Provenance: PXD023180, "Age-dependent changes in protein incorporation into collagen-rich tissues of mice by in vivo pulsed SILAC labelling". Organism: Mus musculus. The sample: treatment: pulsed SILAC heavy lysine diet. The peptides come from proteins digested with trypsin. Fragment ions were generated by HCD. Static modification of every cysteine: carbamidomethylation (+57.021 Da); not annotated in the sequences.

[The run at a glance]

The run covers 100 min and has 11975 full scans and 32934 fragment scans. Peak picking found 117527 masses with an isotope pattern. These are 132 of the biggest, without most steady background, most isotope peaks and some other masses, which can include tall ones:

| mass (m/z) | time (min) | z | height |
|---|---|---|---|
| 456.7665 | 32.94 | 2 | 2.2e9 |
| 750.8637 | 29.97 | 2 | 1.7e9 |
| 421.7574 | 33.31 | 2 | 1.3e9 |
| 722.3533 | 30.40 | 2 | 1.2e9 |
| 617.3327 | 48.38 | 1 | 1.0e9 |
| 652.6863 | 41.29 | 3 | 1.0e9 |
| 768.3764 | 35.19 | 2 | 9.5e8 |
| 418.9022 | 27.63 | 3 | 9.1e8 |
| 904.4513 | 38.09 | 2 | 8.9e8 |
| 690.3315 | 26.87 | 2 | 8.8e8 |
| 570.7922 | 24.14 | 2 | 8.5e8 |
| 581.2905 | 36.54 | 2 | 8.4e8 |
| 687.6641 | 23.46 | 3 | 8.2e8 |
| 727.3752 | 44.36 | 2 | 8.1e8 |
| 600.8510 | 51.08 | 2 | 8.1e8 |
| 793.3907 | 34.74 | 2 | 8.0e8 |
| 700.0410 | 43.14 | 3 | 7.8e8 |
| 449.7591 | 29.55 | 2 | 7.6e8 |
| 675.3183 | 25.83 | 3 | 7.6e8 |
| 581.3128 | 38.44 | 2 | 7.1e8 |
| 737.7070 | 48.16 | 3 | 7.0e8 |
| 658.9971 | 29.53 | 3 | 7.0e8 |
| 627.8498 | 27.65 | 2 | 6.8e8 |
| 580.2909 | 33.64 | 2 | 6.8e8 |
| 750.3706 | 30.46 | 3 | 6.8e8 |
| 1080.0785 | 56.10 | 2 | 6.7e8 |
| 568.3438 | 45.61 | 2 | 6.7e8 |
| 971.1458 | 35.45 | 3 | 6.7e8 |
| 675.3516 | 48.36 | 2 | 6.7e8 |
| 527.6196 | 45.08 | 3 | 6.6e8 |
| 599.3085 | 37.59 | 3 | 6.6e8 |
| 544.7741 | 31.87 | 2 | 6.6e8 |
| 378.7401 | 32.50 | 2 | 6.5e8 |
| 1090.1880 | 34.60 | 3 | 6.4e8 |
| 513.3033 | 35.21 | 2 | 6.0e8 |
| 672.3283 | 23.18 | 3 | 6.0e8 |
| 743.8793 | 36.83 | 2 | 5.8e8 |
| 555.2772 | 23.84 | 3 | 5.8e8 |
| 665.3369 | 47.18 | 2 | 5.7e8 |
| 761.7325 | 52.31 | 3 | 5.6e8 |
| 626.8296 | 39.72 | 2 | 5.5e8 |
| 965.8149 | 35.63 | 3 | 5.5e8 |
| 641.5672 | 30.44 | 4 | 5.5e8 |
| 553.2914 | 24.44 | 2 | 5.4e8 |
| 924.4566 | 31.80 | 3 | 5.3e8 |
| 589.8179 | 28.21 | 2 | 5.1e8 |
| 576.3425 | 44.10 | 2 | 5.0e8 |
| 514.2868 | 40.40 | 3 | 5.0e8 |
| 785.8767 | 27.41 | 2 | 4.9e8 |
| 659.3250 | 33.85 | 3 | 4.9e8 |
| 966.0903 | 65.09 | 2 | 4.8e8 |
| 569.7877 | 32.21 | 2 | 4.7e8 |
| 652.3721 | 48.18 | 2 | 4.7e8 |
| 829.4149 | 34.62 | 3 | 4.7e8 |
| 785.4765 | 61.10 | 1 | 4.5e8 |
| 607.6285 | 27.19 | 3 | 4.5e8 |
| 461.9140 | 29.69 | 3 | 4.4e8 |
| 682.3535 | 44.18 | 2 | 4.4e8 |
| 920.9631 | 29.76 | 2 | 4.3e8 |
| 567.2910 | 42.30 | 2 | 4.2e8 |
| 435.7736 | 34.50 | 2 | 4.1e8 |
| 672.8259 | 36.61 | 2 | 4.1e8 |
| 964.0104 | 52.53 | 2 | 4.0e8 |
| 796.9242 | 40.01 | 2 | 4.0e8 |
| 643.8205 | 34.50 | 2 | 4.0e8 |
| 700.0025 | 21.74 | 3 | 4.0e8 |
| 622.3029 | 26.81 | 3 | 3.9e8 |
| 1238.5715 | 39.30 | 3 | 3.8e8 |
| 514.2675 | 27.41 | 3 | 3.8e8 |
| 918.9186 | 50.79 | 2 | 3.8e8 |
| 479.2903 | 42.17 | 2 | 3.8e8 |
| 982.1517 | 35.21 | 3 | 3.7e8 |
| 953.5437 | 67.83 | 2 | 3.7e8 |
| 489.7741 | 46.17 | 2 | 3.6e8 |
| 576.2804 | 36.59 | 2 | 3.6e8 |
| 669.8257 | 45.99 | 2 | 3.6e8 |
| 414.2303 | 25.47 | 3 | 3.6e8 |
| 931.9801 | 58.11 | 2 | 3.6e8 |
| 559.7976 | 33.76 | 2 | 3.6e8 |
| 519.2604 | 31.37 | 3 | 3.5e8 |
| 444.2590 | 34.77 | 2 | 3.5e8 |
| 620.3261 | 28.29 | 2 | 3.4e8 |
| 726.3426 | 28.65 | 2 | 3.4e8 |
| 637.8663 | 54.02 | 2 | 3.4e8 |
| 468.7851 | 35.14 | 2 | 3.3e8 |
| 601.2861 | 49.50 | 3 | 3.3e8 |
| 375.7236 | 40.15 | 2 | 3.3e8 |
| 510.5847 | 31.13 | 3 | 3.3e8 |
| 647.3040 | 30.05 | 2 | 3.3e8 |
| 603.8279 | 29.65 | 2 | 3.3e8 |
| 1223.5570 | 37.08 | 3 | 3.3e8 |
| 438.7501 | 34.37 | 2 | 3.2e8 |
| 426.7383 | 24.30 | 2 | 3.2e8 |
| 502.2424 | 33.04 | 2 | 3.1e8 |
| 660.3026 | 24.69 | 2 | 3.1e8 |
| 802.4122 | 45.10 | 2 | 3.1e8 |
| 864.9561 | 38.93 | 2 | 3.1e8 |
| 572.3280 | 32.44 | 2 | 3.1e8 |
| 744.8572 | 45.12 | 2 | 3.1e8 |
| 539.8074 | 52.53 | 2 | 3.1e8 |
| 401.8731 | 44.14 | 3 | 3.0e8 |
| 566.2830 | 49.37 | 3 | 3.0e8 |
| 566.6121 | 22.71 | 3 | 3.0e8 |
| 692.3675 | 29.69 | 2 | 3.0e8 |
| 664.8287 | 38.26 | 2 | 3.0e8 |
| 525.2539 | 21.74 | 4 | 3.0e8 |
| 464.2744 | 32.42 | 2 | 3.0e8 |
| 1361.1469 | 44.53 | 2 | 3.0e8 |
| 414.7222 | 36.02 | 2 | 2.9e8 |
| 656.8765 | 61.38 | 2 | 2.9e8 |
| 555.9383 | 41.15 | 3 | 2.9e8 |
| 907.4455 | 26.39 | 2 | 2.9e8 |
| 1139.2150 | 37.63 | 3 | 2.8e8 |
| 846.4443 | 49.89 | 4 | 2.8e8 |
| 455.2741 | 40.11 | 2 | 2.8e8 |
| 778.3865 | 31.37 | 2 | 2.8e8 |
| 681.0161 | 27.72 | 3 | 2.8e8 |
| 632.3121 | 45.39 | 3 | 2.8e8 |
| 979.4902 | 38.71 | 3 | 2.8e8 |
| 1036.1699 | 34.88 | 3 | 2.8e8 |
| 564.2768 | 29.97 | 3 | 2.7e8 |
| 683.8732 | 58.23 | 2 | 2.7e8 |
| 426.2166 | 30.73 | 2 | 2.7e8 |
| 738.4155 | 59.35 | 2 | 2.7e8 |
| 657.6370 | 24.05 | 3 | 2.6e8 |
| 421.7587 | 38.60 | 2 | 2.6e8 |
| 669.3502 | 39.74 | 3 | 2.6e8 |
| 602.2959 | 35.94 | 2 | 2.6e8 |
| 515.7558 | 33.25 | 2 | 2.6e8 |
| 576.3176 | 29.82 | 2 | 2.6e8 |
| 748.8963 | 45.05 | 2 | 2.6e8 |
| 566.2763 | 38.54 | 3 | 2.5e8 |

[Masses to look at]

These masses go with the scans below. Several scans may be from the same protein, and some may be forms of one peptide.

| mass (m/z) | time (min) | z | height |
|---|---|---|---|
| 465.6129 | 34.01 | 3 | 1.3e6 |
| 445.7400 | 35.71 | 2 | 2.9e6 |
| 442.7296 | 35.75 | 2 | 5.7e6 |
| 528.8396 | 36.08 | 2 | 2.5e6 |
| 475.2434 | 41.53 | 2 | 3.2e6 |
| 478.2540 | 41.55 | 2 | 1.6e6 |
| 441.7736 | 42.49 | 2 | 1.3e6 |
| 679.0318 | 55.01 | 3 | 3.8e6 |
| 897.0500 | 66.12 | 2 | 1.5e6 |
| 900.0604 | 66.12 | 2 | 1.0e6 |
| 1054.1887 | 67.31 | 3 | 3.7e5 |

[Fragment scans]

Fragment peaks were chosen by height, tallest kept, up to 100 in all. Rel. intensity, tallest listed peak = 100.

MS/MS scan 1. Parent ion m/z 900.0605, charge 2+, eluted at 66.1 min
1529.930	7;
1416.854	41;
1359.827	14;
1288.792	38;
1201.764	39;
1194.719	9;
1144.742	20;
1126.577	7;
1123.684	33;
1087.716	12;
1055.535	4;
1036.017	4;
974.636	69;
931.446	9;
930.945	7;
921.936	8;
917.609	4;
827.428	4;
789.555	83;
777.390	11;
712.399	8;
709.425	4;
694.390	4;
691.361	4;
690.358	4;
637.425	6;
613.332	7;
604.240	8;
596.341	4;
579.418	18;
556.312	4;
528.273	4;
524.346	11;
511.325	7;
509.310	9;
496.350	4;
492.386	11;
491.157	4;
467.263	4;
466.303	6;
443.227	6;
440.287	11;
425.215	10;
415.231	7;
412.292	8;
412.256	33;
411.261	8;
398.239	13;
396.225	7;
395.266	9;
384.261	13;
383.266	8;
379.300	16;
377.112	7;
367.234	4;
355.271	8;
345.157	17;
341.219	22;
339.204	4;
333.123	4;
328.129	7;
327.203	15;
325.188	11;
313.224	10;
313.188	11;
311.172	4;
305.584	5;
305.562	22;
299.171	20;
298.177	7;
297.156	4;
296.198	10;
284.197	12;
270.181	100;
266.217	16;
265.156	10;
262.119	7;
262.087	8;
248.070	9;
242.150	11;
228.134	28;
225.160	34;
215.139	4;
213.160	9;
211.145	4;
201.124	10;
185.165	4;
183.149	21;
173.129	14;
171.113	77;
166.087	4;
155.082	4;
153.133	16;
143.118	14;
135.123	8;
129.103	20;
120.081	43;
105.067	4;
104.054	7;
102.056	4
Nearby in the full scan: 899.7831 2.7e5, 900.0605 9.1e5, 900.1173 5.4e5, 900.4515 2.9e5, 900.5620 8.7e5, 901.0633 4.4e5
Match: VAVLGASGGIGQPLSLLLK(+6) 0.99
Protein: Malate dehydrogenase, mitochondrial (Mdh2, P08249)
Assignments: b3 270.181, y7 789.555, b2 171.113, y9 974.636, y15 1416.854, y12 1201.764, y13 1288.792, int(GGI) 228.134, int(AVLG) 341.219, int(PL-CO) 183.149, int(IGQ) 299.171, y11 1144.742, y5 579.418, y3 379.300, y1 153.133, y2 266.217, a2 143.118, int(LS-CO) 173.129, y14 1359.827, y10 1087.716, int(AVL) 284.197, int(PLSLL) 524.346, int(LGA) 242.150, b5 440.287, y4 492.386, int(LS) 201.124, int(VL) 213.160, int(PLSL) 411.261, a4 355.271, b9 712.399, b4 383.266, a5 412.292, y1-H2O 135.123, y16 1529.930, b6 511.325, int(PLS) 298.177, int(IGQP) 396.225, int(PLSLLL) 637.425, int(VL-CO) 185.165, int(PL) 211.145, b9-H2O 694.390, int(QPL) 339.204, y8 917.609

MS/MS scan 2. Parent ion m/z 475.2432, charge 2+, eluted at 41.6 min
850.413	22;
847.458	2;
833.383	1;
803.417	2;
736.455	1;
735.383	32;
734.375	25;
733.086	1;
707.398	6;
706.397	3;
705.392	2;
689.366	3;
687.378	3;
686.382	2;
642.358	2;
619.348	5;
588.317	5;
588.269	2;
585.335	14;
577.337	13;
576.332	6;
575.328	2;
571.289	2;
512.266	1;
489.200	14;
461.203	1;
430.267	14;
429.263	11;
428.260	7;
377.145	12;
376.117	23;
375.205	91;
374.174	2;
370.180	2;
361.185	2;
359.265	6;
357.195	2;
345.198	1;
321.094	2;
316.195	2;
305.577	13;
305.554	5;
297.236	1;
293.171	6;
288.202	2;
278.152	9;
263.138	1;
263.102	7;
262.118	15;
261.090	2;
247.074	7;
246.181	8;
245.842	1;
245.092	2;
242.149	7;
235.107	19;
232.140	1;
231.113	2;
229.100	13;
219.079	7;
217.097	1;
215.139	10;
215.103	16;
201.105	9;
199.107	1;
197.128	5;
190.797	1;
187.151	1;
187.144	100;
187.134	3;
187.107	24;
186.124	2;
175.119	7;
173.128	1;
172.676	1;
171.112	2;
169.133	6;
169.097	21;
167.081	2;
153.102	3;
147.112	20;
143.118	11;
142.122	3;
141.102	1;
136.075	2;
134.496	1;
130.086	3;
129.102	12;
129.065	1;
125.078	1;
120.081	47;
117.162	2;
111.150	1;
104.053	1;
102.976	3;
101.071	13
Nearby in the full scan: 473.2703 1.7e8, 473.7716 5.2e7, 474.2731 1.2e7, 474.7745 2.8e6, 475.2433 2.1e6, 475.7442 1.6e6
Match: VDFNVPMK 0.99
Protein: Phosphoglycerate kinase 1 (Pgk1, P09411) (or a close relative)
Assignments: y3 375.205, F immonium 120.081, y6 735.383, a2 187.107, y7 850.413, y1 147.112, b2 215.103, int(DFN) 377.145, y1-H2O 129.102, y2 278.152, y5 588.317, y1-NH3 130.086, y3-H2O 357.195, int(FNV) 361.185, y5-NH3 571.289, M immonium 104.053, y7-NH3 833.383

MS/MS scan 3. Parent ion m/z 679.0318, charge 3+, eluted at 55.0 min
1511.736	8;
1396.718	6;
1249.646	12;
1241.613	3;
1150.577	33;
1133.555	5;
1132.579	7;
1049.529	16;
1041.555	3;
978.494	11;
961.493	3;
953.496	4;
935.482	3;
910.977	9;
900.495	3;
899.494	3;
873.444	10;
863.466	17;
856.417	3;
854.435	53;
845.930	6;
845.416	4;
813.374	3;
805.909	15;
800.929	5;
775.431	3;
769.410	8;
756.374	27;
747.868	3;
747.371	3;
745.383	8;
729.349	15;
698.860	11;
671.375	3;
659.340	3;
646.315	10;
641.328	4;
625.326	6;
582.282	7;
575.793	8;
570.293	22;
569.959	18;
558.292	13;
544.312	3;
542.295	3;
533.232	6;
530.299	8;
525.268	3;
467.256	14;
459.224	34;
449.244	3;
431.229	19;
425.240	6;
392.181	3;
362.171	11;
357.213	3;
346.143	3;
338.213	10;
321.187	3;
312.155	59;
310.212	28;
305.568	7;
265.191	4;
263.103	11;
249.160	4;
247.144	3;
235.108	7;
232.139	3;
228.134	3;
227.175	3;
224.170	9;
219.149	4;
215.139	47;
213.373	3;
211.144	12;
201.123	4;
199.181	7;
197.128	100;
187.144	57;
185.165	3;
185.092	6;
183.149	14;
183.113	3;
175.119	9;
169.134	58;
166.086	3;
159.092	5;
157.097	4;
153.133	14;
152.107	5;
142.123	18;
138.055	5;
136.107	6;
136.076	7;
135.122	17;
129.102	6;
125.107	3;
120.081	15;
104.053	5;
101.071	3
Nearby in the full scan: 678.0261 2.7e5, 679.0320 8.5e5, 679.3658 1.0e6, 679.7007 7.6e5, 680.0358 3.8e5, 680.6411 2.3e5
Match: ITLPVDFVTADK(+6)FDENAK(+6) 0.99
Protein: Phosphoglycerate kinase 1 (Pgk1, P09411)
Assignments: b2-H2O 197.128, int(PVD) 312.155, a2 187.144, y15++ 854.435, b2 215.139, int(PVDF) 459.224, y10 1150.577, b3-H2O 310.212, y13++ 756.374, y15+++ isotope 570.293, y15+++ 569.959, y7 863.466, y1-H2O 135.122, y9 1049.529, F immonium 120.081, y6 729.349, y14++ 805.909, int(LP-CO) 183.149, y1 153.133, y4 467.256, int(PVDFV) 558.292, int(LP) 211.144, y11 1249.646, y12++ 698.860, int(DF) 263.103, y8 978.494, int(VDF) 362.171, y3 338.213, y16++ 910.977, y2 224.170, y13 1511.736, y10++ 575.793, int(DF-CO) 235.108, y5 582.282, y11++ 625.326, y1-NH3 136.107, y15-NH3++ 845.930, y12 1396.718, int(LPVD) 425.240, y10-NH3 1133.555, int(FV-CO) 219.149, int(VT) 201.123, int(PVDFVT) 659.340, y4-H2O 449.244, y3-NH3 321.187, y9++ 525.268, y17++ 961.493, y13-NH3++ 747.868, y13-H2O++ 747.371, int(FV) 247.144, int(VT-H2O) 183.113

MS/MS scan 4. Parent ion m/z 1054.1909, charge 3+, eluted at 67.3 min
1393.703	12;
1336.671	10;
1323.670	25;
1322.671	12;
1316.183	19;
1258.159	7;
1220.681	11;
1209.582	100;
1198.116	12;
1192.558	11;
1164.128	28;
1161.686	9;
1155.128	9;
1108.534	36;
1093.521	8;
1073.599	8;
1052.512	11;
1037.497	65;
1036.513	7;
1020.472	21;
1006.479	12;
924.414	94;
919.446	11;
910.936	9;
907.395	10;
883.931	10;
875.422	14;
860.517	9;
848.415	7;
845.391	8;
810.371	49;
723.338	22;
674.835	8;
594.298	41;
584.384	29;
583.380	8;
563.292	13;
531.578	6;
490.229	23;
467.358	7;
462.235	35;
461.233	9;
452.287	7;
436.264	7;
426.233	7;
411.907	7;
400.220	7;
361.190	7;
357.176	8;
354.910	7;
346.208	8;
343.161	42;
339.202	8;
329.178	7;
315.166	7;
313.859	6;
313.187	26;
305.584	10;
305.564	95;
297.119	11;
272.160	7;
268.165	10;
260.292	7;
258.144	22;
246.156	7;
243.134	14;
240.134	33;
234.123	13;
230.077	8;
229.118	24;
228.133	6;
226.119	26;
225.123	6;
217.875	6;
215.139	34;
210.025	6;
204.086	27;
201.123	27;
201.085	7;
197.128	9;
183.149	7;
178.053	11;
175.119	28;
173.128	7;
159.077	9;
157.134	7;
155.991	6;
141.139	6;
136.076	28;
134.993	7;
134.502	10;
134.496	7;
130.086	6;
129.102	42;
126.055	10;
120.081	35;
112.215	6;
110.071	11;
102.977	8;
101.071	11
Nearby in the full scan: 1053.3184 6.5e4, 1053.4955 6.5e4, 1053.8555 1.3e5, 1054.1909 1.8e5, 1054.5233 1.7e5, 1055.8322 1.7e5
Match: no reliable match

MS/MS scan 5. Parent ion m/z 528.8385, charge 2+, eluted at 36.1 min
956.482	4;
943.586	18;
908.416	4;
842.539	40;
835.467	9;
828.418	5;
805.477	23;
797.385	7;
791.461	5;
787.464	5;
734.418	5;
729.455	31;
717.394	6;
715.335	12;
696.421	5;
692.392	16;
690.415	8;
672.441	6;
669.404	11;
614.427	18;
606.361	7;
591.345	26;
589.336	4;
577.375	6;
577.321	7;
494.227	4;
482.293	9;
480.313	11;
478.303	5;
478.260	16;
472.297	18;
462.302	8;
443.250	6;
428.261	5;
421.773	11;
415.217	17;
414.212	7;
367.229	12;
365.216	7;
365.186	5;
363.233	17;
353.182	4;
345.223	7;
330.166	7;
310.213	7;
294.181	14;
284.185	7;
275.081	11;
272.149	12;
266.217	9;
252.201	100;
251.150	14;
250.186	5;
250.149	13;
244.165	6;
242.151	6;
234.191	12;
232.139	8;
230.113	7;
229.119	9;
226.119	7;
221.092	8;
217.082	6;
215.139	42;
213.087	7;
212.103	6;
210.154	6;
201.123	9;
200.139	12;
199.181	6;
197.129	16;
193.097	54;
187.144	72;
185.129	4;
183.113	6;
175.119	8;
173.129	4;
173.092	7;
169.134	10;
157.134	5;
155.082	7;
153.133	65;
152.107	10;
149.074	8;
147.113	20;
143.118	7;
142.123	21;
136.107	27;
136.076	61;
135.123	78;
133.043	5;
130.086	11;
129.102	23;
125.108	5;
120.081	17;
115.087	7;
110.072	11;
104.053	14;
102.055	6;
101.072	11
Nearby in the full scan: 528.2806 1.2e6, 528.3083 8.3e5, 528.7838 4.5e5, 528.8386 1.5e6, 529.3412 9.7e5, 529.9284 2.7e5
Match: LTLDK(+6)LDVK(+6) 0.99
Protein: Phosphoglycerate kinase 1 (Pgk1, P09411)
Assignments: y2 252.201, y1-H2O 135.123, a2 187.144, y1 153.133, b2 215.139, y7 842.539, y6 729.455, y1-NH3 136.107, b7 805.477, y8 943.586, y8++ 472.297, y5 614.427, int(LDK(+6)) 363.233, int(DK(+6)LD) 478.260, b2-H2O 197.129, y2-H2O 234.191, y3 367.229, y4 480.313, y7++ 421.773, y4-H2O 462.302, int(TLD) 330.166, b3-H2O 310.213, b4 443.250, b6-H2O 672.441, b7-H2O 787.464

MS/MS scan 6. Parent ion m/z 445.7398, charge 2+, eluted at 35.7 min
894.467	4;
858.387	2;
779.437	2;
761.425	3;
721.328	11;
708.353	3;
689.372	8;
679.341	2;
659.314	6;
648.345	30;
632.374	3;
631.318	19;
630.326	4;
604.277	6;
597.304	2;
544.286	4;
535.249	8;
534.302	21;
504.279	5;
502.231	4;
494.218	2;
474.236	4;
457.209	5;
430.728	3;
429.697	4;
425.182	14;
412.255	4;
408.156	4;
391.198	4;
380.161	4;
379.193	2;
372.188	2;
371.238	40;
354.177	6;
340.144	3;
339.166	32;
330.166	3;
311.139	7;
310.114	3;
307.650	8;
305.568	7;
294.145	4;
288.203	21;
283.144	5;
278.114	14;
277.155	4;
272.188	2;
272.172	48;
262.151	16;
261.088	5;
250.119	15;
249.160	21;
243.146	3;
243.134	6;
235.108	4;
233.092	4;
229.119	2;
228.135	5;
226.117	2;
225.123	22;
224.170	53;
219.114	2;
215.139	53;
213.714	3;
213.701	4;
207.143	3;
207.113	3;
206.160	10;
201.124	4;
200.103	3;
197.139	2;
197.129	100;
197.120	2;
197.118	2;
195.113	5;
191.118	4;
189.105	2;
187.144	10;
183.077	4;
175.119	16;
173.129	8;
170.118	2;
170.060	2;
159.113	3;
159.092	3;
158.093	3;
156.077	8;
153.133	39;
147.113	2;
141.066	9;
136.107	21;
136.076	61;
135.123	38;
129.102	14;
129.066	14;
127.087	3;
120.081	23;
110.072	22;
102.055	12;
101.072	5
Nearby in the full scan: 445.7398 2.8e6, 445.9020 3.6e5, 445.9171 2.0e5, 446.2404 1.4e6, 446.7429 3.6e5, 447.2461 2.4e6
Match: ELNYFAK(+6) 0.99
Protein: Phosphoglycerate kinase 1 (Pgk1, P09411)
Assignments: Y immonium 136.076, a2 215.139, y2 224.170, y3 371.238, y1 153.133, y1-H2O 135.123, b3-H2O 339.166, y5 648.345, F immonium 120.081, b2-H2O 225.123, y4 534.302, y1-NH3 136.107, y5-NH3 631.318, int(NY-CO) 250.119, int(NYF) 425.182, int(NY) 278.114, a1 102.055, y2-H2O 206.160, int(YF) 311.139, b2 243.134, int(YF-CO) 283.144, int(LN) 228.135, int(LNY) 391.198, b4-H2O 502.231, int(FA-CO) 191.118, y2-NH3 207.143, y6 761.425, int(FA) 219.114

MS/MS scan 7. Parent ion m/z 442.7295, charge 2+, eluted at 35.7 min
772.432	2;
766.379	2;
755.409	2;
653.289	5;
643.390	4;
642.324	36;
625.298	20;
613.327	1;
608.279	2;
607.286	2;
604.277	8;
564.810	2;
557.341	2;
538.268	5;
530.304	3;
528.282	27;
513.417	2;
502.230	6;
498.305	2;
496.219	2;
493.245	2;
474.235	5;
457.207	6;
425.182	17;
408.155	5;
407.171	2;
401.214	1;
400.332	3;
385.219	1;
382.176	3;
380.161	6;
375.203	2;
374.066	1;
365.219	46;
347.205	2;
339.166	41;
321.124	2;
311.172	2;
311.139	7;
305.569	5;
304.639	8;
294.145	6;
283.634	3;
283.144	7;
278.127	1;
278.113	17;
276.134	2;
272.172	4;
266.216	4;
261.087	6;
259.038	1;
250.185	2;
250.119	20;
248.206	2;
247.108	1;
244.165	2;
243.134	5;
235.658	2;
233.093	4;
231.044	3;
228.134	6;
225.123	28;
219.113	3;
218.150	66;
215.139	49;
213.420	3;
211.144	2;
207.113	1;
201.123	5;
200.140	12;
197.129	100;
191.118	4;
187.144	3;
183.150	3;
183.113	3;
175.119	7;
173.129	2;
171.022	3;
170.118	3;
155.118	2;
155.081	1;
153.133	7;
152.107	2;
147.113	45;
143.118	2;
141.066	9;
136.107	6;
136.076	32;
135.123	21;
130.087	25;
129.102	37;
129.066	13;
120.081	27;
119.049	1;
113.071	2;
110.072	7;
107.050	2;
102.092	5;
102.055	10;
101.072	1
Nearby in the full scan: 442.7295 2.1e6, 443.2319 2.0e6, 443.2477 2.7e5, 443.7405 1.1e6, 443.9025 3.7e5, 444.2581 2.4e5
Compared with scan 6, this peptide measures about 6.02 Da lighter. The peaks in common include scan 6's b2. Moved by the same mass: that scan's y1 to 147.113, y2 to 218.150, y3 to 365.219, y4 to 528.282, y5 to 642.324.
Match: ELNYFAK 0.99
Protein: Phosphoglycerate kinase 1 (Pgk1, P09411)
Assignments: y2 218.150, a2 215.139, y3 365.219, y1 147.113, b3-H2O 339.166, y1-H2O 129.102, y5 642.324, Y immonium 136.076, b2-H2O 225.123, y4 528.282, F immonium 120.081, y1-NH3 130.087, y5-NH3 625.298, int(NY-CO) 250.119, int(NYF) 425.182, int(NY) 278.113, y2-H2O 200.140, a1 102.055, int(YF) 311.139, int(YF-CO) 283.144, b4-H2O 502.230, int(LN) 228.134, int(LNYF) 538.268, y2-NH3 201.123, b2 243.134, int(FA-CO) 191.118, int(FA) 219.113, int(YFA) 382.176, y6 755.409, int(NYFA) 496.219

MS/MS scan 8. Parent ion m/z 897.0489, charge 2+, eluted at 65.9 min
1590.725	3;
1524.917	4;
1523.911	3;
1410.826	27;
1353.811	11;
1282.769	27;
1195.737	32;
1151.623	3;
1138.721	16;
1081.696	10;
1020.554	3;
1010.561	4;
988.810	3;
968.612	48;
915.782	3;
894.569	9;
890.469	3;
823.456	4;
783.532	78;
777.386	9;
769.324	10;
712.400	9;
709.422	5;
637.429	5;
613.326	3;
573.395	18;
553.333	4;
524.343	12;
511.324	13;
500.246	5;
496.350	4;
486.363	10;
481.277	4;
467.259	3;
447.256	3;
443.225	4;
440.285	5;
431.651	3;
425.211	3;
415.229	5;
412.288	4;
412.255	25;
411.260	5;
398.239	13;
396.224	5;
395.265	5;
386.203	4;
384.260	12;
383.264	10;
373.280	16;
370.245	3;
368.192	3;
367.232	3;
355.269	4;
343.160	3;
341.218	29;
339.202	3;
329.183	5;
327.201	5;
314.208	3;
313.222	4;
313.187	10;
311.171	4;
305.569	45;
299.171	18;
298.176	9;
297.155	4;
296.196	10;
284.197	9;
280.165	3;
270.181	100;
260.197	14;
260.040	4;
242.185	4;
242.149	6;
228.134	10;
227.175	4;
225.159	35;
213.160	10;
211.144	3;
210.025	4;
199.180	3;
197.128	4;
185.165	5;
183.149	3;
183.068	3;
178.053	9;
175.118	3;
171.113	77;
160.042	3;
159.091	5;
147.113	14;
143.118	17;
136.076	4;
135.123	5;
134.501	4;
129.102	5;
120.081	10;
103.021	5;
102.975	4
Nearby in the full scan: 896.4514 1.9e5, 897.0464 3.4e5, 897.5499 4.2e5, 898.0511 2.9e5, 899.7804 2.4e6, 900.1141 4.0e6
Compared with scan 1, the neutral mass is about 6.02 Da lighter. Recurring here: scan 1's b2, b3, b4, b5, b6 and b9. Shifted by that mass: that scan's y1 to 147.113, y2 to 260.197, y3 to 373.280, y4 to 486.363, y5 to 573.395.
Match: VAVLGASGGIGQPLSLLLK 0.99
Protein: Malate dehydrogenase, mitochondrial (Mdh2, P08249)
Assignments: b3 270.181, y7 783.532, b2 171.113, y9 968.612, y12 1195.737, int(AVLG) 341.218, y15 1410.826, y13 1282.769, y5 573.395, int(IGQ) 299.171, a2 143.118, y11 1138.721, y3 373.280, y2 260.197, y1 147.113, b6 511.324, int(PLSLL) 524.343, y14 1353.811, y4 486.363, b4 383.264, int(VL) 213.160, int(GGI) 228.134, y10 1081.696, int(LSL-H2O) 296.196, y8-NH3 894.569, int(PLS) 298.176, int(AVL) 284.197, b9 712.400, int(LGA) 242.149, y1-H2O 129.102, int(VL-CO) 185.165, b5 440.285, int(IGQP) 396.224, int(PLSLLL) 637.429, int(PLSL) 411.260, int(LGAS) 329.183, y16 isotope 1524.917, b12 1010.561, y3-H2O 355.269, int(LL) 227.175, a5 412.288, a3 242.185, int(LSL) 314.208, y16 1523.911, int(QPL) 339.202, int(PL) 211.144, int(LL-CO) 199.180, int(PL-CO) 183.149, int(PLS-H2O) 280.165

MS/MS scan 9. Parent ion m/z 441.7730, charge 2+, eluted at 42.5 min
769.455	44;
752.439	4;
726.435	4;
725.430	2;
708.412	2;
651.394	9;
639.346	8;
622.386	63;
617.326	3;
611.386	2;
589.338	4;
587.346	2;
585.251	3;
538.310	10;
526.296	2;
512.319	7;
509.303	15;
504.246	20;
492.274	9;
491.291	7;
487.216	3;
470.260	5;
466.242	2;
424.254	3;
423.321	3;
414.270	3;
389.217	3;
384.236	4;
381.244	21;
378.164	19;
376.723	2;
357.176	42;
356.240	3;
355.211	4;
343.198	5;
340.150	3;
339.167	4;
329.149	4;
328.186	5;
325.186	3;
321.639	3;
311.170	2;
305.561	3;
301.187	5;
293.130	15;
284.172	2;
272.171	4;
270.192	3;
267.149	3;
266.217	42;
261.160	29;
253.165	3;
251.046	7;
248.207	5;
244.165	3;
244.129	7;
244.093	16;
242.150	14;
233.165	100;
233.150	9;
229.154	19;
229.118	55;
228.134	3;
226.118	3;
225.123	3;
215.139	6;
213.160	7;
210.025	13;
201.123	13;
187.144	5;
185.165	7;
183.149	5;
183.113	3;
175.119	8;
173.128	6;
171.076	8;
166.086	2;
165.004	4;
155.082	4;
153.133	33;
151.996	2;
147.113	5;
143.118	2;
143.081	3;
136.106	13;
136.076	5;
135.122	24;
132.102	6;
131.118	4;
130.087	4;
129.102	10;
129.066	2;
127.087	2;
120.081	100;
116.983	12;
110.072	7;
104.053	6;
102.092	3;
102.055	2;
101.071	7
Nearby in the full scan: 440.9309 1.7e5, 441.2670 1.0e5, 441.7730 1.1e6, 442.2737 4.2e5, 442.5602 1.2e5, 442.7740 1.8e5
Match: IFLQDIK(+6) 0.99
Protein: Ferritin heavy chain (Fth1, P09528)
Assignments: F immonium 120.081, a2 233.165, y5 622.386, int(DI) 229.118, y6 769.455, int(LQD) 357.176, y2 266.217, y1 153.133, b2 261.160, y1-H2O 135.122, y3 381.244, int(FLQD) 504.246, int(QD) 244.093, y4 509.303, int(LQ) 242.150, y1-NH3 136.106, int(DI-CO) 201.123, y4-NH3 492.274, Q immonium 101.071, y4-H2O 491.291, int(LQDI) 470.260, y2-H2O 248.207, a5 589.338, int(FLQ) 389.217, b5 617.326

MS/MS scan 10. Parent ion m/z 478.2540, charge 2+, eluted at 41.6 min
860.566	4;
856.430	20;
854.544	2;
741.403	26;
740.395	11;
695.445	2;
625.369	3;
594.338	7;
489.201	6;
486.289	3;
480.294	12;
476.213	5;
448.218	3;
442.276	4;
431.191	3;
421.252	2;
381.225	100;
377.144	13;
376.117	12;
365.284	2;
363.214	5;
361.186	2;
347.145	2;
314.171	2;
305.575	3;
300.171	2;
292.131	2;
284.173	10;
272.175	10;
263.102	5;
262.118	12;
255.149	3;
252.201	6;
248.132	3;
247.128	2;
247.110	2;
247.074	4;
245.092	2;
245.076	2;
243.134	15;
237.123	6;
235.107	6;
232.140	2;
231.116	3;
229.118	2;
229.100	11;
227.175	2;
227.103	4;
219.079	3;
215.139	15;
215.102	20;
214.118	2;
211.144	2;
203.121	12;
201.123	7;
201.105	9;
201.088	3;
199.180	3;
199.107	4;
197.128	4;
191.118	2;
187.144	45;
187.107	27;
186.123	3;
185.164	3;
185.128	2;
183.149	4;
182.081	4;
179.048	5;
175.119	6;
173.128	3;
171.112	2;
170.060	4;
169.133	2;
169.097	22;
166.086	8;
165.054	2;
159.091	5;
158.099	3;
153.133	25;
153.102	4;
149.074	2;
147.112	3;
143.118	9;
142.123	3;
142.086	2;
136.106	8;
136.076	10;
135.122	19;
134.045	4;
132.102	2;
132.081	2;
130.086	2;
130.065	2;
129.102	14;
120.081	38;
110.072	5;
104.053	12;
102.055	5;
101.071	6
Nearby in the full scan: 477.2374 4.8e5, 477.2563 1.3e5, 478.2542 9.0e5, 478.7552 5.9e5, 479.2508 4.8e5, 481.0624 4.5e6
Relative to scan 2, the neutral mass is about 6.02 Da heavier. Recurring here: scan 2's b2. Moved by the same mass: that scan's y1 to 153.133, y2 to 284.173, y3 to 381.225, y5 to 594.338, y6 to 741.403.
Match: VDFNVPMK(+6) 0.99
Protein: Phosphoglycerate kinase 1 (Pgk1, P09411) (or a close relative)
Assignments: y3 381.225, F immonium 120.081, a2 187.107, y6 741.403, y1 153.133, y7 856.430, b2 215.102, y1-H2O 135.122, int(DFN) 377.144, M immonium 104.053, y4 480.294, y2 284.173, y1-NH3 136.106, y5 594.338, b4 476.213, y3-H2O 363.214, a4 448.218, int(FNV) 361.186, y4-NH3++ 232.140

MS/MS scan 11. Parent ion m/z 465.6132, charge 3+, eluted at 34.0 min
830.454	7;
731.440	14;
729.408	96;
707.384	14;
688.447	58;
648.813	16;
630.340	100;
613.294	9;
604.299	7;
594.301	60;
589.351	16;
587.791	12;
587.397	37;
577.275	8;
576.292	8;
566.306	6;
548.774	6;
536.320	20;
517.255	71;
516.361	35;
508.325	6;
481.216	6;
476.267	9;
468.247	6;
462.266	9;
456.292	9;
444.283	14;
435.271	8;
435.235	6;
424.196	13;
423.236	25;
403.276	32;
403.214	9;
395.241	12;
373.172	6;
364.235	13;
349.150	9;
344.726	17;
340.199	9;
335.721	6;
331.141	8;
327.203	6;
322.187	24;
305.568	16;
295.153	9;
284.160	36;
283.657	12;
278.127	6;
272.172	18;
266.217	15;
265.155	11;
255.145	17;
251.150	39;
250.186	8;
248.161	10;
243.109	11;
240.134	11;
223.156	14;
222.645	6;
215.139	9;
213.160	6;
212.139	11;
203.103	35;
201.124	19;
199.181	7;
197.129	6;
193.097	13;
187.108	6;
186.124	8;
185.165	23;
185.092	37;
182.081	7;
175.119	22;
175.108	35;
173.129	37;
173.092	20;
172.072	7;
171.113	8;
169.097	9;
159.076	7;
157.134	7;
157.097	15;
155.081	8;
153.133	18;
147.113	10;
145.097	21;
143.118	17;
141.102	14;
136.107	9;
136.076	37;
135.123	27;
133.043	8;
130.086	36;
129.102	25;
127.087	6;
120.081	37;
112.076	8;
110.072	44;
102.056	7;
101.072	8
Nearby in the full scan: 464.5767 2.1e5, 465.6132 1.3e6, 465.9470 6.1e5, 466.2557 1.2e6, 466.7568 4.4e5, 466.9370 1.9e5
Match: CK(+6)ELGITALHIK(+6) 0.99
Protein: Small ribosomal subunit protein uS11 (Rps14, P62264)
Assignments: b5 594.301, y6 688.447, H immonium 110.072, y5 587.397, y4 516.361, y3 403.276, y1-H2O 135.123, int(TALH) 423.236, int(ALH) 322.187, y1 153.133, y6++ 344.726, y2 266.217, b6 707.384, b3 424.196, int(LHI) 364.235, y1-NH3 136.107, b2 295.153, int(ALHI) 435.271, b5-H2O 576.292, b5-NH3 577.275, a1 133.043, E immonium 102.056, b2-NH3 278.127, a5 566.306, y6-H2O++ 335.721

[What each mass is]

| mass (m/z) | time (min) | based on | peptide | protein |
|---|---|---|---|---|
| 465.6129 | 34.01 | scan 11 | CK(+6)ELGITALHIK(+6) | Rps14 |
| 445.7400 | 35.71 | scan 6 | ELNYFAK(+6) | Pgk1 |
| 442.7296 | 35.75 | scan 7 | ELNYFAK | Pgk1 |
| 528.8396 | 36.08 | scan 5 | LTLDK(+6)LDVK(+6) | Pgk1 |
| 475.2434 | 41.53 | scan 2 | VDFNVPMK | Pgk1 (or a close relative) |
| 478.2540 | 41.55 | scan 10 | VDFNVPMK(+6) | Pgk1 (or a close relative) |
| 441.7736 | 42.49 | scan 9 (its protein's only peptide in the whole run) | IFLQDIK(+6) | Fth1 (rests on one peptide) |
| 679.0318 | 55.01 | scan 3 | ITLPVDFVTADK(+6)FDENAK(+6) | Pgk1 |
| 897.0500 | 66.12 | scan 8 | VAVLGASGGIGQPLSLLLK | Mdh2 |
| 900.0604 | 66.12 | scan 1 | VAVLGASGGIGQPLSLLLK(+6) | Mdh2 |
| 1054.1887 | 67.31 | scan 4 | not assigned | - |

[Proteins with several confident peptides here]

- Scans 2, 3, 5, 6, 7 and 10: 4 peptides of Phosphoglycerate kinase 1 (Pgk1, P09411). These scans cover residues 7-15, 23-30, 193-199 and 280-297 of its 417 residues. 1 of the peptides could also come from a close relative.